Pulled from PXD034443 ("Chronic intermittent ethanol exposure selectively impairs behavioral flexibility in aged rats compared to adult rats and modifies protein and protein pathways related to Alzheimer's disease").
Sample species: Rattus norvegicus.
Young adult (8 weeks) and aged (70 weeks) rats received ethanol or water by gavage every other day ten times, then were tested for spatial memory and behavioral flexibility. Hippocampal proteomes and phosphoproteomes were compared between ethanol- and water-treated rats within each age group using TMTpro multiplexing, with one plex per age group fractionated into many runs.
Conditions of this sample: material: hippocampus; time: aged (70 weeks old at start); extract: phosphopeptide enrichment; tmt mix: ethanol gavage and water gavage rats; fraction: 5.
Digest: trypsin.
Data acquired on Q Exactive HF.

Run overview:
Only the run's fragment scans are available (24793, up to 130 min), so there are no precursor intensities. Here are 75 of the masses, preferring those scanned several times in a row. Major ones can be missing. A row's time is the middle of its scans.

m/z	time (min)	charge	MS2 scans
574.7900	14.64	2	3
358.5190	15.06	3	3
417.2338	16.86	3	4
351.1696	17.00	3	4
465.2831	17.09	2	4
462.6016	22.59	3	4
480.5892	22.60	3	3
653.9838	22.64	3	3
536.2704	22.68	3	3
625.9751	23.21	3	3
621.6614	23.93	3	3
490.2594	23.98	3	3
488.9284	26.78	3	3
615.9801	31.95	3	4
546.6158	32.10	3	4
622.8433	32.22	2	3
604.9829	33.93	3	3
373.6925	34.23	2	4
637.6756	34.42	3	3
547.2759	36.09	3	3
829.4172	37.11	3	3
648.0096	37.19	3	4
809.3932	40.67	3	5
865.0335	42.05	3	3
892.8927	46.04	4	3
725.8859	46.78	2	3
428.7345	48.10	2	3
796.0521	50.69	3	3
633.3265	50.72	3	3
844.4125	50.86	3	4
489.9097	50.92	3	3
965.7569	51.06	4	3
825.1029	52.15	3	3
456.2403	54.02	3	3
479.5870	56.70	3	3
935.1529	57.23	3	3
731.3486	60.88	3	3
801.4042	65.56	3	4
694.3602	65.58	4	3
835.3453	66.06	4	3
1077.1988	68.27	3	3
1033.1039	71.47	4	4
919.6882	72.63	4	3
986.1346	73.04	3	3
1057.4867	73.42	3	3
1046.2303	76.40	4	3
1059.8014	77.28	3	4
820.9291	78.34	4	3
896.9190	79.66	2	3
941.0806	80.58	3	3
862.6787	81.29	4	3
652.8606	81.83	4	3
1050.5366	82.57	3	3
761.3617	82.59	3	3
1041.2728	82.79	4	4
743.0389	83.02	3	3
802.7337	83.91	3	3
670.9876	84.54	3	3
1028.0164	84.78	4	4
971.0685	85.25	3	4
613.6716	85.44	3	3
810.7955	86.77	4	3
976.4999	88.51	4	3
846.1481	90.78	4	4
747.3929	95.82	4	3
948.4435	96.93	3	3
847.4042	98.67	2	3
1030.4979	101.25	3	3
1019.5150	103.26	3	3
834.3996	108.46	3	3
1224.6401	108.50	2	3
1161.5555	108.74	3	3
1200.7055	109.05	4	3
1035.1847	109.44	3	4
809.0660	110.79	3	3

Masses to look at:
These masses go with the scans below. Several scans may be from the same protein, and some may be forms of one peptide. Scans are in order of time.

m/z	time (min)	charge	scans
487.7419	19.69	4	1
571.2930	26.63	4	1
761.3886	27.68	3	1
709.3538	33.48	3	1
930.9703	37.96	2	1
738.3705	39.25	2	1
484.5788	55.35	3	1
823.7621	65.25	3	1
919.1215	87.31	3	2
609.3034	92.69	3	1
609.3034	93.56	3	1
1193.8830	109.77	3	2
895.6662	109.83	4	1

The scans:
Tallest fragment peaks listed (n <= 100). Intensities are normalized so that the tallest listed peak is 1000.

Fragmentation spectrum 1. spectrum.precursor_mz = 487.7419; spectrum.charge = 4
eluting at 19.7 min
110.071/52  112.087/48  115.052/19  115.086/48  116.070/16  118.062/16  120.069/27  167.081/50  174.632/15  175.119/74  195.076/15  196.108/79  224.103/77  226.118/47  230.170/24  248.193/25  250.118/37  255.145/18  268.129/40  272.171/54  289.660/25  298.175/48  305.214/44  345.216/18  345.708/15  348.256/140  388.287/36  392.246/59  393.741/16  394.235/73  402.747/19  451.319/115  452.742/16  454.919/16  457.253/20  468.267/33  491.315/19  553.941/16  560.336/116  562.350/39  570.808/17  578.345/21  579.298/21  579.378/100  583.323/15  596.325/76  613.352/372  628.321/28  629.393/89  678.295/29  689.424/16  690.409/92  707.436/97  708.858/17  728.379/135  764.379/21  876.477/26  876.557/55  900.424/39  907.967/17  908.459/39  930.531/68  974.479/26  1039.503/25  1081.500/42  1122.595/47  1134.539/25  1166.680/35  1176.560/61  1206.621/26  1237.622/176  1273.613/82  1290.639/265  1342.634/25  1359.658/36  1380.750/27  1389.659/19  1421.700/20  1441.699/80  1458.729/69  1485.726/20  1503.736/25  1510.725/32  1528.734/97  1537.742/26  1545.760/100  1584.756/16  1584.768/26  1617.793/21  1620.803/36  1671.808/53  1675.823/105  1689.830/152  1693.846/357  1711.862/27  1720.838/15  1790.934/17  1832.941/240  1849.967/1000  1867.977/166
Explained peaks: y1 +R = 175.119; y2 +P = 272.171; y5 +QGR = 613.352; y6 +D = 728.379; y8 +GD = 900.424; y11 +PHR = 1290.639; b1 +(+304.21)-S = 392.246; b2 +V = 491.315; y2-NH3 = 255.145; y4-NH3 = 468.267; y5-NH3 = 596.325; y9-NH3 = 1039.503; y10-NH3 = 1176.560; y11-NH3 = 1273.613; y12-H3PO4 = 1359.658; y13-H3PO4 = 1458.729; b3-H3PO4 = 560.336; b8-H3PO4 = 1122.595; b9-H3PO4 = 1237.622; prec²⁺ = 974.479; PHRGDD internal = 678.295; Imm-H = 110.071; Imm-R-NH3 = 112.087; whole tag = 305.214
Best match: (+304.21)-SVS(+79.97)PHRGDDQGRPR
Estimated confidence: near certain
Lower-ranked matches: n/a
Protein: Regulating synaptic membrane exocytosis protein 1 (Rims1, Q9JIR4)

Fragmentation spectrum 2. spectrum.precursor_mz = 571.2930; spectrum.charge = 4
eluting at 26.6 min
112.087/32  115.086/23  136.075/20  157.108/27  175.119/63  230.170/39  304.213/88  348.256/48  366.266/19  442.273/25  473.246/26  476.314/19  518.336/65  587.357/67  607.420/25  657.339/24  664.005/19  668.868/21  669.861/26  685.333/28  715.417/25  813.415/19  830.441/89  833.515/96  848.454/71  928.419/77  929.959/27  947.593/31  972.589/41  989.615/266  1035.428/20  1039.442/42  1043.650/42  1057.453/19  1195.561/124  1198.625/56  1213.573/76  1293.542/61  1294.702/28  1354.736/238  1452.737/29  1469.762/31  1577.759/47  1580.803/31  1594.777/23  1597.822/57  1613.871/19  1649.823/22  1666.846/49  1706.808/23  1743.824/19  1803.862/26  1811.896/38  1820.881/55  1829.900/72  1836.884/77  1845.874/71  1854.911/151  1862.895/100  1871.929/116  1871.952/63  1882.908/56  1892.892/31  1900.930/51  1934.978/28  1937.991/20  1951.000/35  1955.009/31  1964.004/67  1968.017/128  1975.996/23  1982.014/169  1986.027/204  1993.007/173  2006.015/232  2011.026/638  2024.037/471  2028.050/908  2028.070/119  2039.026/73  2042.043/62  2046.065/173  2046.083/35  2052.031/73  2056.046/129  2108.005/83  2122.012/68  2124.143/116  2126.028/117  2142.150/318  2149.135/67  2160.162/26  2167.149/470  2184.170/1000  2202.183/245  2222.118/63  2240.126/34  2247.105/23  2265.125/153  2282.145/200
Explained peaks: y1 +R = 175.119; y2 +K(+304.21) = 607.420; y2²⁺ = 304.213; y4 +PE = 833.515; y5 +R = 989.615; y8 +YSD = 1354.736; y9 +D = 1469.762; y10 +Q = 1597.822; b2 +(+304.21)-GR = 518.336; b3 +S(+79.97) = 685.333; b5 +QD = 928.419; b8 +YSD = 1293.542; y1-H2O = 157.108; y5-NH3 = 972.589; y8-H2O²⁺ = 668.868; y9-NH3 = 1452.737; y10-NH3 = 1580.803; y11-H3PO4 = 1666.846; b3-H3PO4 = 587.357; b4-H3PO4 = 715.417; b5-H3PO4 = 830.441; b8-H3PO4 = 1195.561; b11-H3PO4 = 1577.759; a3 = 657.339; prec = 2282.145; Imm-R-NH3 = 112.087; Imm-Y = 136.075
Best match: (+304.21)-GRS(+79.97)QDYSDRPEK(+304.21)R
Estimated confidence: near certain
Lower-ranked matches: n/a
Protein: Regulating synaptic membrane exocytosis protein 1 (Rims1, Q9JIR4)

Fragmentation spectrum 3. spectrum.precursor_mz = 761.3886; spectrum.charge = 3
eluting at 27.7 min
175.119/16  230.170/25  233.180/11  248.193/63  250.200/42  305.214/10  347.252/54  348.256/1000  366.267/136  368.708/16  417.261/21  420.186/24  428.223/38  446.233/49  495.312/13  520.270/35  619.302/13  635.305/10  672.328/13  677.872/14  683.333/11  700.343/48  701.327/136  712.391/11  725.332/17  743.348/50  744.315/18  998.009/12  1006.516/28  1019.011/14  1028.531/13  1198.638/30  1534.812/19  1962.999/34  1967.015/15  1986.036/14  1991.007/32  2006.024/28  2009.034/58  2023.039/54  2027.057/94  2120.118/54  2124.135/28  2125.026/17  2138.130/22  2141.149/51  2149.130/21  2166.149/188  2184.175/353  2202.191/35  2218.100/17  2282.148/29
Explained peaks: y1 +R = 175.119; y4²⁺ +PEK(+304.21) = 417.261; y5²⁺ +R = 495.312; y8²⁺ +YSD = 677.872; prec = 2282.148; whole tag = 305.214
Best match: (+304.21)-GRS(+79.97)QDYSDRPEK(+304.21)R
Estimated confidence: likely
Lower-ranked matches: (+304.21)-GRSQDY(+79.97)SDRPEK(+304.21)R (long shot)
Too few site-determining ions to place the modification firmly.
Protein: Regulating synaptic membrane exocytosis protein 1 (Rims1, Q9JIR4)

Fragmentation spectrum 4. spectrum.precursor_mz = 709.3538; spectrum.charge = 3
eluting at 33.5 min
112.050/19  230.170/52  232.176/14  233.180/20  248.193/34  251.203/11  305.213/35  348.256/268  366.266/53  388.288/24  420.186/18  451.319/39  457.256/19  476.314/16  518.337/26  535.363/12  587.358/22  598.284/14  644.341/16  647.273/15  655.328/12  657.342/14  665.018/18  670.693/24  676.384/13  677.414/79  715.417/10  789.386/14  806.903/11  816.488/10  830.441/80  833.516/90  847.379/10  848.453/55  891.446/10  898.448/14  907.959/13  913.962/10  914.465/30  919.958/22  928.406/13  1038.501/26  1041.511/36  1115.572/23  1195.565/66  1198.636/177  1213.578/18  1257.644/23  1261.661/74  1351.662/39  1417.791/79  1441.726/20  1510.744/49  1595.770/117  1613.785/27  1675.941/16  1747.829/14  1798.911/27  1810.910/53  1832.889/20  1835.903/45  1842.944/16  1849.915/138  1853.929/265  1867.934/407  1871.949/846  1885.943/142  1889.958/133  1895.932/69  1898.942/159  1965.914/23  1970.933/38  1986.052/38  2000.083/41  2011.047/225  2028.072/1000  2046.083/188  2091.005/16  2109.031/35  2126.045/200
Relative to scan 2, this peptide measures about 156.10 Da lighter. Shared peaks include that scan's b2. Shifted by that mass: that scan's y2 to 451.319 (y1 here), y4 to 677.414 (y3 here), y5 to 833.516 (y4 here), y8 to 1198.636 (y7 here), y10 to 1441.726 (y9 here).
Explained peaks: y1 +K(+304.21) = 451.319; y3 +PE = 677.414; y4 +R = 833.516; y7 +YSD = 1198.636; y8²⁺ +D = 657.342; y9 +Q = 1441.726; b2 +(+304.21)-GR = 518.337; b8²⁺ = 647.273; y4-NH3 = 816.488; y10-H3PO4 = 1510.744; b3-H3PO4 = 587.358; b4-H3PO4 = 715.417; b5-H3PO4 = 830.441; b8-H3PO4 = 1195.565; b8-H3PO4²⁺ = 598.284; b9-H3PO4 = 1351.662; b11-H3PO4²⁺ = 789.386; prec = 2126.045; whole tag = 305.213
Best match: (+304.21)-GRS(+79.97)QDYSDRPEK(+304.21)
Estimated confidence: very likely
Lower-ranked matches: n/a
Protein: Regulating synaptic membrane exocytosis protein 1 (Rims1, Q9JIR4)

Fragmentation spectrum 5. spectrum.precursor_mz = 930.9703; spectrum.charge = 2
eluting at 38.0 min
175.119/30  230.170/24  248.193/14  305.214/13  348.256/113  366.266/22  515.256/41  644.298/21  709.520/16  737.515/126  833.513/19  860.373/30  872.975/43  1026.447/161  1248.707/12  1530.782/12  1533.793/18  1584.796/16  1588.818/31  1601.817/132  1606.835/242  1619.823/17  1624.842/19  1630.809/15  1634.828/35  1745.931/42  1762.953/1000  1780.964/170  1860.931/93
Explained peaks: y1 +R = 175.119; y5 = 515.256; y6 +E = 644.298; y8 +SE = 860.373; b1 +(+304.21)-K(+304.21) = 737.515; y10-H3PO4 = 1026.447; b6-H3PO4 = 1248.707; a1 = 709.520; prec = 1860.931; whole tag = 305.214
Best match: (+304.21)-K(+304.21)PS(+79.97)SEEGGPER
Estimated confidence: very likely
Lower-ranked matches: n/a
Protein: Regulating synaptic membrane exocytosis protein 1 (Rims1, Q9JIR4)

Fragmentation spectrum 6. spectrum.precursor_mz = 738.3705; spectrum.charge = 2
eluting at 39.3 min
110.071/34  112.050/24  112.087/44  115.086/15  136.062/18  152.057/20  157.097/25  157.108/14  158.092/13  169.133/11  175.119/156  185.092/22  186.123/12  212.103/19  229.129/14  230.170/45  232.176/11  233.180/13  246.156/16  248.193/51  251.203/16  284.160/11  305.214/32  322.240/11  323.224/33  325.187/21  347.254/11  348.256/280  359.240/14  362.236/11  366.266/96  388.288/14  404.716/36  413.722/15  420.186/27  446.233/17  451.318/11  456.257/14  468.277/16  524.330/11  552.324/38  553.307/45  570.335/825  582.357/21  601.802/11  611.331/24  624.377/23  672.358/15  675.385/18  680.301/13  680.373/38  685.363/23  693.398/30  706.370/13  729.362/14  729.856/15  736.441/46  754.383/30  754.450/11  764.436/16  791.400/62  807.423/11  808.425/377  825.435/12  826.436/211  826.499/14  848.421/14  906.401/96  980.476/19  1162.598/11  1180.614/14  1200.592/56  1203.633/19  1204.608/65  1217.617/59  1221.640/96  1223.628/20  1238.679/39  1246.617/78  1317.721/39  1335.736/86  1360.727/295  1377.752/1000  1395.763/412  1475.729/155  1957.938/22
Explained peaks: y1 +R = 175.119; y2 +A = 246.156; y3 +L = 359.240; y5 +PN = 570.335; y6 +D = 685.363; b1 +(+304.21)-Y = 468.277; b2 +R = 624.377; b4 +S(+79.97)D = 906.401; y1-H2O = 157.108; y1-NH3 = 158.092; y2-NH3 = 229.129; y4-NH3 = 456.257; y5-NH3 = 553.307; y7-H3PO4 = 754.383; b3-H3PO4 = 693.398; b4-H3PO4 = 808.425; b4-H3PO4²⁺ = 404.716; b8-H3PO4 = 1203.633; prec-H2O²⁺ = 729.362; prec-NH3²⁺ = 729.856; prec = 1475.729; PNL internal = 325.187; Imm-R-NH3 = 112.087; whole tag = 305.214
Best match: (+304.21)-YRS(+79.97)DPNLAR
Estimated confidence: near certain
Lower-ranked matches: n/a
Protein: Regulating synaptic membrane exocytosis protein 1 (Rims1, Q9JIR4) (or a close relative)

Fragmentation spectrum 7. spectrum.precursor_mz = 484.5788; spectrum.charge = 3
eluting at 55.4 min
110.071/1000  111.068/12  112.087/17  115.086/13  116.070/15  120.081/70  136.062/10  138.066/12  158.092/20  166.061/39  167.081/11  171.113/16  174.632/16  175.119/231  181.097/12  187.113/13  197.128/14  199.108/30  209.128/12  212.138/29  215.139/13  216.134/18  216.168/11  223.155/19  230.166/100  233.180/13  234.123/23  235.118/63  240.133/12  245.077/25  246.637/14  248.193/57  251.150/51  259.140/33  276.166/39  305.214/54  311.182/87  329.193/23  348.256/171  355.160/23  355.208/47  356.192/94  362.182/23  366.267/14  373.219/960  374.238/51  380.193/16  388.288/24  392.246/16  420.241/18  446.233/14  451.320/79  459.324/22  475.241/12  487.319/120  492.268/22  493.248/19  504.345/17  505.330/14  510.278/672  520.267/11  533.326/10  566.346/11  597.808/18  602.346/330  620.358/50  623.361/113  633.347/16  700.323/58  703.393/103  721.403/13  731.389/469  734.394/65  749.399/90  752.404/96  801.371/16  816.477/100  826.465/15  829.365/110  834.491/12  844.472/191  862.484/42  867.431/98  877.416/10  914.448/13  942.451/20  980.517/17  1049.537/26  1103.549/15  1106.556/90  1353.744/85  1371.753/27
Explained peaks: y1 +R = 175.119; y2 +T = 276.166; y3 +P = 373.219; y3²⁺ = 187.113; y4 +H = 510.278; y5 +I = 623.361; y6 +E = 752.404; y7 +D = 867.431; y8 +L = 980.517; b3 +(+304.21)-S(+79.97)LD = 700.323; b4 +E = 829.365; b5 +I = 942.451; y1-NH3 = 158.092; y2-NH3 = 259.140; y3-H2O = 355.208; y3-NH3 = 356.192; y4-H2O = 492.268; y4-NH3 = 493.248; y4-H2O²⁺ = 246.637; y6-H2O = 734.394; b2-H3PO4 = 487.319; b3-H3PO4 = 602.346; b4-H3PO4 = 731.389; b5-H3PO4 = 844.472; a4 = 801.371; a5 = 914.448; PT-CO internal = 171.113; PT-H2O internal = 181.097; PT internal = 199.108; IH-CO internal = 223.155; HP internal = 235.118; DE internal = 245.077; IH internal = 251.150; EIH-H2O internal = 362.182; EIH internal = 380.193; Imm-H = 110.071; Imm-R-NH3 = 112.087; whole tag = 305.214
Best match: (+304.21)-S(+79.97)LDEIHPTR
Estimated confidence: near certain
Lower-ranked matches: n/a
Protein: Regulating synaptic membrane exocytosis protein 1 (Rims1, Q9JIR4)

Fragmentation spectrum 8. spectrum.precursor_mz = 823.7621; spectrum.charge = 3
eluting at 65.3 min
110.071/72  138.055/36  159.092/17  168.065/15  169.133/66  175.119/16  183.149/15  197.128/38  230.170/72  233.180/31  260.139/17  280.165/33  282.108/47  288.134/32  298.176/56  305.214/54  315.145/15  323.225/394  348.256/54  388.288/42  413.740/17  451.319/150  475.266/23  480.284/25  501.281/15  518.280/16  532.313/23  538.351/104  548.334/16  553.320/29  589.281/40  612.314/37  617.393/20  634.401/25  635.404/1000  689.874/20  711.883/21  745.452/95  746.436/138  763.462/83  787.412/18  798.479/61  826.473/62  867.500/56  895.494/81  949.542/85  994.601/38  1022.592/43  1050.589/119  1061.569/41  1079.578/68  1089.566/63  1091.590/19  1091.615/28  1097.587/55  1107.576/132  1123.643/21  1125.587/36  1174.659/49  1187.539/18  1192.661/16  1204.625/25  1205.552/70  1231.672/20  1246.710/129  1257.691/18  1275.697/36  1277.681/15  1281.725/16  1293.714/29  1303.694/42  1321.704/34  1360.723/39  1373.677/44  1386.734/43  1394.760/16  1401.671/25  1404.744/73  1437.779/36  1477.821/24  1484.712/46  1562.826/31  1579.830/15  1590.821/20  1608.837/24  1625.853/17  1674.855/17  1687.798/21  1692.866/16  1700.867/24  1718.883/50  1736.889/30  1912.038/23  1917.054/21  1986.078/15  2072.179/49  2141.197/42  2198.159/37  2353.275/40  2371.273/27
Explained peaks: y1 +K(+304.21) = 451.319; y2 +S = 538.351; y3 +P = 635.404; y4 +Q = 763.462; y5 +W = 949.542; y6 +T = 1050.589; y8 +PV = 1246.710; y3-H2O = 617.393; y4-H2O = 745.452; y4-NH3 = 746.436; b8-H3PO4 = 1125.587; b8-H2O = 1205.552; b10-H3PO4 = 1321.704; b10-H2O = 1401.671; b11-H3PO4²⁺ = 711.883; b12-H3PO4 = 1608.837; b13-H3PO4 = 1736.889; PV-CO internal = 169.133; PV internal = 197.128; TW-CO internal = 260.139; PIS-H2O internal = 280.165; TW internal = 288.134; PIS internal = 298.176; WQ internal = 315.145; PVTWQ internal = 612.314; Imm-H = 110.071; Imm-W = 159.092; whole tag = 305.214
Best match: (+304.21)-ETS(+79.97)PISSHPVTWQPSK(+304.21)
Estimated confidence: likely
Lower-ranked matches: (+304.21)-ETSPIS(+79.97)SHPVTWQPSK(+304.21) (long shot); (+304.21)-ET(+79.97)SPISSHPVTWQPSK(+304.21) (long shot); (+304.21)-ETSPISS(+79.97)HPVTWQPSK(+304.21) (long shot)
Too few site-determining ions to place the modification firmly.
Protein: Regulating synaptic membrane exocytosis protein 1 (Rims1, Q9JIR4)

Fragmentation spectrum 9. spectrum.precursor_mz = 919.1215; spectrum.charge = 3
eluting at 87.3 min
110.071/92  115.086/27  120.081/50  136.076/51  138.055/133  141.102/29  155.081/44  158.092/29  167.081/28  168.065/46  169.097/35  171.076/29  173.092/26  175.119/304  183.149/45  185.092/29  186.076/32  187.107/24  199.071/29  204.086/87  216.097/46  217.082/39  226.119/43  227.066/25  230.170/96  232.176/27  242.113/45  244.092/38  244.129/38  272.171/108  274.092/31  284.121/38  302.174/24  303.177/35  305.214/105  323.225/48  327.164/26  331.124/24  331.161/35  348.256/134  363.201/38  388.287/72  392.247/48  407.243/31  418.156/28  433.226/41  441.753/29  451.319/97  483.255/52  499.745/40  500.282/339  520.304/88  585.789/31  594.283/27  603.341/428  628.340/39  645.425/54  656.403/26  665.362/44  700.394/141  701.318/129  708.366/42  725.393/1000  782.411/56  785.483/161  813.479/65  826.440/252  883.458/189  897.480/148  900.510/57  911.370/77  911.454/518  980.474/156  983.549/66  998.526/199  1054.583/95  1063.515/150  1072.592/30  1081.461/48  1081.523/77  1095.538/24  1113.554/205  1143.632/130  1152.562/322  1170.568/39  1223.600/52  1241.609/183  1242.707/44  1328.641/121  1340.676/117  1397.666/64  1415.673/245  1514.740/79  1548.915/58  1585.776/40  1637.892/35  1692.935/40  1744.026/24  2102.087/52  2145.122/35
Explained peaks: y1 +R = 175.119; y4 +PLD = 500.282; y6 +GA = 628.340; y7 +P = 725.393; y7²⁺ = 363.201; y8 +T = 826.440; y9 +A = 897.480; y10 +T = 998.526; y11 +D = 1113.554; y13 +SQ = 1328.641; y14 +S = 1415.673; y16 +AV = 1585.776; b1 +(+304.21)-S = 392.247; b2 +Q = 520.304; b3 +T(+79.97) = 701.318; b5 +PL = 911.454; b8 +STA = 1170.568; b9 +A = 1241.609; b10 +V = 1340.676; b12 +SS = 1514.740; y1-NH3 = 158.092; y4-NH3 = 483.255; y7-NH3 = 708.366; y11-H2O = 1095.538; y14-H2O = 1397.666; b3-H3PO4 = 603.341; b4-H3PO4 = 700.394; b5-H3PO4 = 813.479; b6-H3PO4 = 900.510; b6-H2O = 980.474; b7-H2O = 1081.523; b8-H3PO4 = 1072.592; b8-H2O = 1152.562; b9-H3PO4 = 1143.632; b9-H2O = 1223.600; b10-H3PO4 = 1242.707; a5 = 883.458; AP-CO internal = 141.102; PG internal = 155.081; AP internal = 169.097; TA internal = 173.092; VS internal = 187.107; DT-H2O internal = 199.071; SQ internal = 216.097; DT internal = 217.082; PGA internal = 226.119; QD internal = 244.092; TAA internal = 244.129; ATPG internal = 327.164; SQD internal = 331.124; STAA internal = 331.161; SSQD internal = 418.156; whole tag = 305.214
Best match: (+304.21)-SQT(+79.97)PLSTAAVSSQDTATPGAPLDR
Estimated confidence: near certain
Lower-ranked matches: n/a
Protein: a variant or close relative of Regulating synaptic membrane exocytosis protein 1 (Rims1, Q9JIR4)

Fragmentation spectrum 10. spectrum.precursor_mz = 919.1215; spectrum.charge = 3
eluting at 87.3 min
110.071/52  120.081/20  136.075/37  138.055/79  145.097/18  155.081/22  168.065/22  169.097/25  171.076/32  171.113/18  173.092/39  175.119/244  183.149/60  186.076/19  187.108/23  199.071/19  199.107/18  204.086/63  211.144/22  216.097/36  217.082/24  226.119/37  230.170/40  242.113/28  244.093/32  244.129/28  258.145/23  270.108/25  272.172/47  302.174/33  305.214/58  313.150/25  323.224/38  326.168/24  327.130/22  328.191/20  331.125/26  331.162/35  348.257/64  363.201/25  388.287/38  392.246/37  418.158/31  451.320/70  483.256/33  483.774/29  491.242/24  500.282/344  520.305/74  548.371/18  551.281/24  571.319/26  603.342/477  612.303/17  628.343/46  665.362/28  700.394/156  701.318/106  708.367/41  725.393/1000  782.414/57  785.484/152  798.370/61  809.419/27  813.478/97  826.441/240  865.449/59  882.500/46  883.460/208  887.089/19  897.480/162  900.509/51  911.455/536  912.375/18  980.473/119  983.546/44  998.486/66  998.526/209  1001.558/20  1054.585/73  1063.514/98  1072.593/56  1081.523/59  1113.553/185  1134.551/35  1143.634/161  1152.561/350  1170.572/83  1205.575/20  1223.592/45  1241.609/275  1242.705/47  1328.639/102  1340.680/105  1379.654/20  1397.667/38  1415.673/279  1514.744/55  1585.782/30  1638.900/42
The same precursor as scan 9 and at about the same time. Recurring here: that scan's y7²⁺, y8, y9, y10, y11, y13, y14 and y16.
Explained peaks: y1 +R = 175.119; y4 +PLD = 500.282; y5 +A = 571.319; y6 +G = 628.343; y7 +P = 725.393; y7²⁺ = 363.201; y8 +T = 826.441; y9 +A = 897.480; y10 +T = 998.526; y11 +D = 1113.553; y13 +SQ = 1328.639; y14 +S = 1415.673; y16 +AV = 1585.782; b1 +(+304.21)-S = 392.246; b2 +Q = 520.305; b3 +T(+79.97) = 701.318; b4 +P = 798.370; b5 +L = 911.455; b6 +S = 998.486; b8 +TA = 1170.572; b9 +A = 1241.609; b10 +V = 1340.680; b12 +SS = 1514.744; y4-NH3 = 483.256; y7-NH3 = 708.367; y8-NH3 = 809.419; y12-H2O²⁺ = 612.303; y14-H2O = 1397.667; b3-H3PO4 = 603.342; b4-H3PO4 = 700.394; b5-H3PO4 = 813.478; b6-H3PO4 = 900.509; b6-H2O = 980.473; b7-H3PO4 = 1001.558; b7-H2O = 1081.523; b8-H3PO4 = 1072.593; b8-H2O = 1152.561; b9-H3PO4 = 1143.634; b9-H2O = 1223.592; b10-H3PO4 = 1242.705; a5 = 883.460; TA-CO internal = 145.097; PG internal = 155.081; AP internal = 169.097; AV internal = 171.113; TA internal = 173.092; PL-CO internal = 183.149; VS internal = 187.108; DT-H2O internal = 199.071; TP internal = 199.107; PL internal = 211.144; SQ internal = 216.097; DT internal = 217.082; PGA internal = 226.119; QD internal = 244.093; TAA internal = 244.129; AVS internal = 258.145; PLD internal = 326.168; SQD internal = 331.125; STAA internal = 331.162; SSQD internal = 418.158; PGAPLD internal = 551.281; whole tag = 305.214
Best match: (+304.21)-SQT(+79.97)PLSTAAVSSQDTATPGAPLDR
Estimated confidence: near certain
Lower-ranked matches: n/a
Protein: a variant or close relative of Regulating synaptic membrane exocytosis protein 1 (Rims1, Q9JIR4)

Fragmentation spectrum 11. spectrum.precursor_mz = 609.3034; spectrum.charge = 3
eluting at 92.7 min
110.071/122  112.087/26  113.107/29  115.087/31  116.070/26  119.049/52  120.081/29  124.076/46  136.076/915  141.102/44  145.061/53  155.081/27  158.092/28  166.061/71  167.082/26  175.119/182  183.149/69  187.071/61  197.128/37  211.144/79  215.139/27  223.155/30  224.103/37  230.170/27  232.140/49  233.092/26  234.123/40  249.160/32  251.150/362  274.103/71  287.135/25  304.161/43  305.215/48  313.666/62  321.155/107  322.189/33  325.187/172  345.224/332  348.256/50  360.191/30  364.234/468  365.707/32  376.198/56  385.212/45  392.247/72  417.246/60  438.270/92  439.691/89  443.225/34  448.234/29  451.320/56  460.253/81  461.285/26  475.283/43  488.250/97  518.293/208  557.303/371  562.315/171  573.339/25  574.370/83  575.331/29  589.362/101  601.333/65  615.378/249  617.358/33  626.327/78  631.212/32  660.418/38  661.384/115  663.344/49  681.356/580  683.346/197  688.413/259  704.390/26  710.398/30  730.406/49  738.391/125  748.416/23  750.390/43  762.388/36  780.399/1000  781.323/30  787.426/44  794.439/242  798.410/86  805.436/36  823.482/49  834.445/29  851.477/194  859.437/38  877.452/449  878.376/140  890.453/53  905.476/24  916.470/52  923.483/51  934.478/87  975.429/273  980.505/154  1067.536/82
Explained peaks: y1 +R = 175.119; y2 +E = 304.161; y3 +L = 417.246; y4 +T = 518.293; y5 +Y = 681.356; y6 +I = 794.439; y7 +E = 923.483; y8 +G = 980.505; y9 +S = 1067.536; b1 +(+304.21)-S = 392.247; y1-NH3 = 158.092; y2-NH3 = 287.135; y5-H2O = 663.344; y7-H2O = 905.476; b2-H2O = 475.283; b3-H3PO4 = 562.315; b4-H3PO4 = 661.384; b5-H3PO4 = 748.416; b6-H3PO4 = 805.436; b7-H3PO4 = 934.478; SGE internal = 274.103; Imm-R-NH3 = 112.087; Imm-Y = 136.076; whole tag = 305.215
Best match: (+304.21)-STS(+79.97)VSGEIYTLER
Estimated confidence: very likely
Lower-ranked matches: (+304.21)-ST(+79.97)SVSGEIYTLER (long shot)
Too few site-determining ions to place the modification firmly.
Protein: Regulating synaptic membrane exocytosis protein 1 (Rims1, Q9JIR4)

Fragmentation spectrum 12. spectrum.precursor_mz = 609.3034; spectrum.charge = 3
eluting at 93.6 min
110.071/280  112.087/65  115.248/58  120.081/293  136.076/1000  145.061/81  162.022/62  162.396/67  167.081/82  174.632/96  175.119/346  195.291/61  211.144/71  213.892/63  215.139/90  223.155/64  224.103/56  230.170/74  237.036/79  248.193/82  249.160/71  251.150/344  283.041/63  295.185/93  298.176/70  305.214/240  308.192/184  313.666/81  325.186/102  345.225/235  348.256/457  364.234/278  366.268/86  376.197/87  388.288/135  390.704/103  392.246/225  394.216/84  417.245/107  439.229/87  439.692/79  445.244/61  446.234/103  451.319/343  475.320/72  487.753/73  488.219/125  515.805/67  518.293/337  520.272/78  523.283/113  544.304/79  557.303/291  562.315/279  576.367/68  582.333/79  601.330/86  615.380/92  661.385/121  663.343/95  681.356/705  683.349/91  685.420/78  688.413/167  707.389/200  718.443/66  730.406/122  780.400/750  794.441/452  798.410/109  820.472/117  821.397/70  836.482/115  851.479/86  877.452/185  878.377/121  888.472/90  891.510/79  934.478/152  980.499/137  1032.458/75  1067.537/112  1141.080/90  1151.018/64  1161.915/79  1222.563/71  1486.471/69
The same precursor as scan 11. Shared peaks include that scan's b1, y1, y3, y4, y5, y6, y8 and y9.
Explained peaks: y1 +R = 175.119; y3 +LE = 417.245; y4 +T = 518.293; y5 +Y = 681.356; y6 +I = 794.441; y8 +GE = 980.499; y9 +S = 1067.537; b1 +(+304.21)-S = 392.246; b7 = 1032.458; y5-H2O = 663.343; b3-H3PO4 = 562.315; b4-H3PO4 = 661.385; b7-H3PO4 = 934.478; Imm-R-NH3 = 112.087; Imm-Y = 136.076; whole tag = 305.214
Best match: (+304.21)-STS(+79.97)VSGEIYTLER
Estimated confidence: toss-up
Lower-ranked matches: (+304.21)-ST(+79.97)SVSGEIYTLER (long shot)
Too few site-determining ions to place the modification firmly.
Protein: Regulating synaptic membrane exocytosis protein 1 (Rims1, Q9JIR4)

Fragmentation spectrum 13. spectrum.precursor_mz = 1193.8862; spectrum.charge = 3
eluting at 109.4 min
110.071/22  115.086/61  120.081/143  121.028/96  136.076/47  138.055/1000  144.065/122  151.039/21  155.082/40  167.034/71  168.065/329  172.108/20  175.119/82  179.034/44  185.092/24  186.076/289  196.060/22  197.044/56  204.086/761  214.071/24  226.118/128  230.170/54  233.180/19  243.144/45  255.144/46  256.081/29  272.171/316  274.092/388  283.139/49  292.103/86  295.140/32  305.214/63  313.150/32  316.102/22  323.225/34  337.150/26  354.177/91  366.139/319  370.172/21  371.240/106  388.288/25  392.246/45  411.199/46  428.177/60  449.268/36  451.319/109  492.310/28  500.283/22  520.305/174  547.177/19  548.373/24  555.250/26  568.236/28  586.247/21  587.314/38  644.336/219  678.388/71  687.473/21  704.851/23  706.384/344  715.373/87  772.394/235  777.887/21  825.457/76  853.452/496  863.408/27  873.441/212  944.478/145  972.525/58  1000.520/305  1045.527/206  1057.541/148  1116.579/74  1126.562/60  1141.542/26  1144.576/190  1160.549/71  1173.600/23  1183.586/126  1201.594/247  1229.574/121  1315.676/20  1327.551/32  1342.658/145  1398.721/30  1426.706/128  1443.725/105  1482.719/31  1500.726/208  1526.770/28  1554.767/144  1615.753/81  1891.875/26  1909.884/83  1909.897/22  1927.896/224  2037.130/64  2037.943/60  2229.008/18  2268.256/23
Explained peaks: y1 +R = 175.119; y2 +P = 272.171; y3 +V = 371.240; y4 +E = 500.283; y5 +S = 587.314; y6 +G = 644.336; y7 +A = 715.373; y8 +G = 772.394; y9 +T = 873.441; y10 +A = 944.478; y11 +T = 1045.527; y12 +D = 1160.549; y13 +S(+79.97) = 1327.551; b1 +(+304.21)-S = 392.246; b2 +G = 449.268; b3 +A = 520.305; b4 +W = 706.384; b5 +F = 853.452; b6 +F = 1000.520; b7 +G = 1057.541; b8 +S = 1144.576; b9 +G = 1201.594; b11 +PQ = 1426.706; b12 +Q = 1554.767; y2-NH3 = 255.144; y13-H3PO4 = 1229.574; y14-H3PO4 = 1342.658; y16-H3PO4 = 1500.726; y17-H3PO4 = 1615.753; y20-H3PO4 = 1927.896; b8-H2O = 1126.562; b9-H2O = 1183.586; a3 = 492.310; a4 = 678.388; a5 = 825.457; a6 = 972.525; a8 = 1116.579; a9 = 1173.600; a12 = 1526.770; GP internal = 155.082; PS internal = 185.092; PQ internal = 226.118; GPQ internal = 283.139; QPS-H2O internal = 295.140; QPS internal = 313.150; PQQ internal = 354.177; SGPQ internal = 370.172; GPQQ internal = 411.199; PSQD internal = 428.177; PSQDGT internal = 586.247; Imm-F = 120.081; whole tag = 305.214
Best match: (+304.21)-SGAWFFGSGPQQPSQDGTLS(+79.97)DTATGAGSEVPR
Estimated confidence: near certain
Lower-ranked matches: n/a
Protein: Regulating synaptic membrane exocytosis protein 1 (Rims1, Q9JIR4)

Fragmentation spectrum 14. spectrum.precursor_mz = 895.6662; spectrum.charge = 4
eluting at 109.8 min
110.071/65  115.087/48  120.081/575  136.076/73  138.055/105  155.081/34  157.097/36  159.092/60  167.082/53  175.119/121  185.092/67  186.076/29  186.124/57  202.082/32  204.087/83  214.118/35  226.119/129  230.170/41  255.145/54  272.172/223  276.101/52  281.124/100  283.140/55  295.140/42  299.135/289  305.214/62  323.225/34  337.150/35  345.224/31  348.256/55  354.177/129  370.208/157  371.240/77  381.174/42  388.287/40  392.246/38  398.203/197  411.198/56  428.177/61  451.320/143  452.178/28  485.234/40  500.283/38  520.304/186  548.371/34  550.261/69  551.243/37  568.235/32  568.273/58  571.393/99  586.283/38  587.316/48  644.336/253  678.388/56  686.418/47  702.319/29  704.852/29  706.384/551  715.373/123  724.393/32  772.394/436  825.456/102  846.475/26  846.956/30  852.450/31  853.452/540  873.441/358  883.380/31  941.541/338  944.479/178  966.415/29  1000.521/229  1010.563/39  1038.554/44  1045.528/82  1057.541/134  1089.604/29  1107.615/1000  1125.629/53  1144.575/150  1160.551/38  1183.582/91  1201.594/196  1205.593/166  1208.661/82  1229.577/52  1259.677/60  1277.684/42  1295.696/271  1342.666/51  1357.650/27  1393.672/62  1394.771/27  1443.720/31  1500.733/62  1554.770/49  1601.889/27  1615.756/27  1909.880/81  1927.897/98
Same neutral mass as scan 13, in a different charge state and at about the same time. Recurring here: that scan's y5, y6, y7, y8, y9, y10, y11 and y12.
Explained peaks: y1 +R = 175.119; y2 +P = 272.172; y3 +V = 371.240; y3²⁺ = 186.124; y4 +E = 500.283; y5 +S = 587.316; y6 +G = 644.336; y7 +A = 715.373; y8 +G = 772.394; y9 +T = 873.441; y10 +A = 944.479; y11 +T = 1045.528; y12 +D = 1160.551; b1 +(+304.21)-S = 392.246; b3 +GA = 520.304; b4 +W = 706.384; b5 +F = 853.452; b6 +F = 1000.521; b7 +G = 1057.541; b8 +S = 1144.575; b9 +G = 1201.594; b12 +PQQ = 1554.770; y2-NH3 = 255.145; y13-H3PO4 = 1229.577; y14-H3PO4 = 1342.666; y16-H3PO4 = 1500.733; y17-H3PO4 = 1615.756; y20-H3PO4 = 1927.897; b9-H2O = 1183.582; a4 = 678.388; a5 = 825.456; GP internal = 155.081; PS-CO internal = 157.097; PS-H2O internal = 167.082; PS internal = 185.092; GSG internal = 202.082; PQ internal = 226.119; GPQ internal = 283.140; GSGP internal = 299.135; PQQ internal = 354.177; GPQQ internal = 411.198; PSQD internal = 428.177; Imm-F = 120.081; Imm-W = 159.092; whole tag = 305.214
Best match: (+304.21)-SGAWFFGSGPQQPSQDGTLS(+79.97)DTATGAGSEVPR
Estimated confidence: very likely
Lower-ranked matches: n/a
Protein: Regulating synaptic membrane exocytosis protein 1 (Rims1, Q9JIR4)

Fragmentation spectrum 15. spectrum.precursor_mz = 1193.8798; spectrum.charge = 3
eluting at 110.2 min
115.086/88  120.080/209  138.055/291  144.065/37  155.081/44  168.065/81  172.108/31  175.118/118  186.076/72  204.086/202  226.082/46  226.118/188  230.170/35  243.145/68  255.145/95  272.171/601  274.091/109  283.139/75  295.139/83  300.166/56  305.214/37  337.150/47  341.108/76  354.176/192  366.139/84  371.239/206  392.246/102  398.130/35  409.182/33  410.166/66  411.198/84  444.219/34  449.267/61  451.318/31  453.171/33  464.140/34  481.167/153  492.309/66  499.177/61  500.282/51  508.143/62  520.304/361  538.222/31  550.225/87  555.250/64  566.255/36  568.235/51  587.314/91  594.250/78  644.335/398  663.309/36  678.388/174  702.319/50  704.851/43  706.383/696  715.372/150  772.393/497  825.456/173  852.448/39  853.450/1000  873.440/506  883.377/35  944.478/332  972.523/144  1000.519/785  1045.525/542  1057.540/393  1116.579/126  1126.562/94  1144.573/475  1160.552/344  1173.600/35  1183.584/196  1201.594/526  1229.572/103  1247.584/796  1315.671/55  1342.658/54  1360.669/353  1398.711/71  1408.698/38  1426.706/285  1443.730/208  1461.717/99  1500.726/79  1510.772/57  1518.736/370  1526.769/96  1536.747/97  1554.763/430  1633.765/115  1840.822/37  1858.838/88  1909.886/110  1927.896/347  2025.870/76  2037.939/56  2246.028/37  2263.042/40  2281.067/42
Same neutral mass as scan 14, at another charge and at about the same time. A modification may sit on another residue here, which would move the fragments between the two sites. The peaks in common include scan 14's y5, y6, y7, y8, y9, y10, y11 and y12.
Explained peaks: y1 +R = 175.118; y2 +P = 272.171; y3 +V = 371.239; y4 +E = 500.282; y5 +S = 587.314; y6 +G = 644.335; y7 +A = 715.372; y8 +G = 772.393; y9 +T = 873.440; y10 +A = 944.478; y11 +T = 1045.525; y12 +D = 1160.552; y13 +S = 1247.584; y14 +L = 1360.669; y15 +T = 1461.717; y16 +G = 1518.736; y17 +D = 1633.765; y20 +PS(+79.97)Q = 2025.870; b1 +(+304.21)-S = 392.246; b2 +G = 449.267; b3 +A = 520.304; b4 +W = 706.383; b5 +F = 853.450; b6 +F = 1000.519; b7 +G = 1057.540; b8 +S = 1144.573; b9 +G = 1201.594; b11 +PQ = 1426.706; b12 +Q = 1554.763; y2-NH3 = 255.145; y13-H2O = 1229.572; y14-H2O = 1342.658; y16-H2O = 1500.726; y20-H3PO4 = 1927.896; y23-H3PO4 = 2281.067; b8-H2O = 1126.562; b9-H2O = 1183.584; b11-H2O = 1408.698; b12-H2O = 1536.747; a3 = 492.309; a4 = 678.388; a5 = 825.456; a6 = 972.523; a8 = 1116.579; a9 = 1173.600; a11 = 1398.711; a12 = 1526.769; GP internal = 155.081; PQ internal = 226.118; GPQ internal = 283.139; PQQ internal = 354.176; GPQQ internal = 411.198; PS(+79.97)QD internal = 508.143; Imm-F = 120.080; whole tag = 305.214
Best match: (+304.21)-SGAWFFGSGPQQPS(+79.97)QDGTLSDTATGAGSEVPR
Estimated confidence: near certain
Lower-ranked matches: n/a
Protein: Regulating synaptic membrane exocytosis protein 1 (Rims1, Q9JIR4)

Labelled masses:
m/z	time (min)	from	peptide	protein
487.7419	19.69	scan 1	(+304.21)-SVS(+79.97)PHRGDDQGRPR	Rims1
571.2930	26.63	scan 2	(+304.21)-GRS(+79.97)QDYSDRPEK(+304.21)R	Rims1
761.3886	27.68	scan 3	(+304.21)-GRS(+79.97)QDYSDRPEK(+304.21)R (site uncertain)	Rims1
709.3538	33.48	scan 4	(+304.21)-GRS(+79.97)QDYSDRPEK(+304.21)	Rims1
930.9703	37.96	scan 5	(+304.21)-K(+304.21)PS(+79.97)SEEGGPER	Rims1
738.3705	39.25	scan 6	(+304.21)-YRS(+79.97)DPNLAR	Rims1 (or a close relative)
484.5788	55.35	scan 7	(+304.21)-S(+79.97)LDEIHPTR	Rims1
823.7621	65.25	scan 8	(+304.21)-ETS(+79.97)PISSHPVTWQPSK(+304.21) (site uncertain)	Rims1
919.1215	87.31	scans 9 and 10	(+304.21)-SQT(+79.97)PLSTAAVSSQDTATPGAPLDR	a variant or close relative of Rims1
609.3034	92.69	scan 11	(+304.21)-STS(+79.97)VSGEIYTLER (site uncertain)	Rims1
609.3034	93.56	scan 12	(+304.21)-STS(+79.97)VSGEIYTLER (site uncertain)	Rims1
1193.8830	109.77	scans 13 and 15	(+304.21)-SGAWFFGSGPQQPS(+79.97)QDGTLSDTATGAGSEVPR	Rims1
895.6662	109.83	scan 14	(+304.21)-SGAWFFGSGPQQPSQDGTLS(+79.97)DTATGAGSEVPR	Rims1

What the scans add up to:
- Scans 1, 2, 3, 4, 5, 6, 7, 8, 9, 10, 11, 12, 13, 14 and 15: 10 peptides of Regulating synaptic membrane exocytosis protein 1 (Rims1, Q9JIR4) or of its close relatives.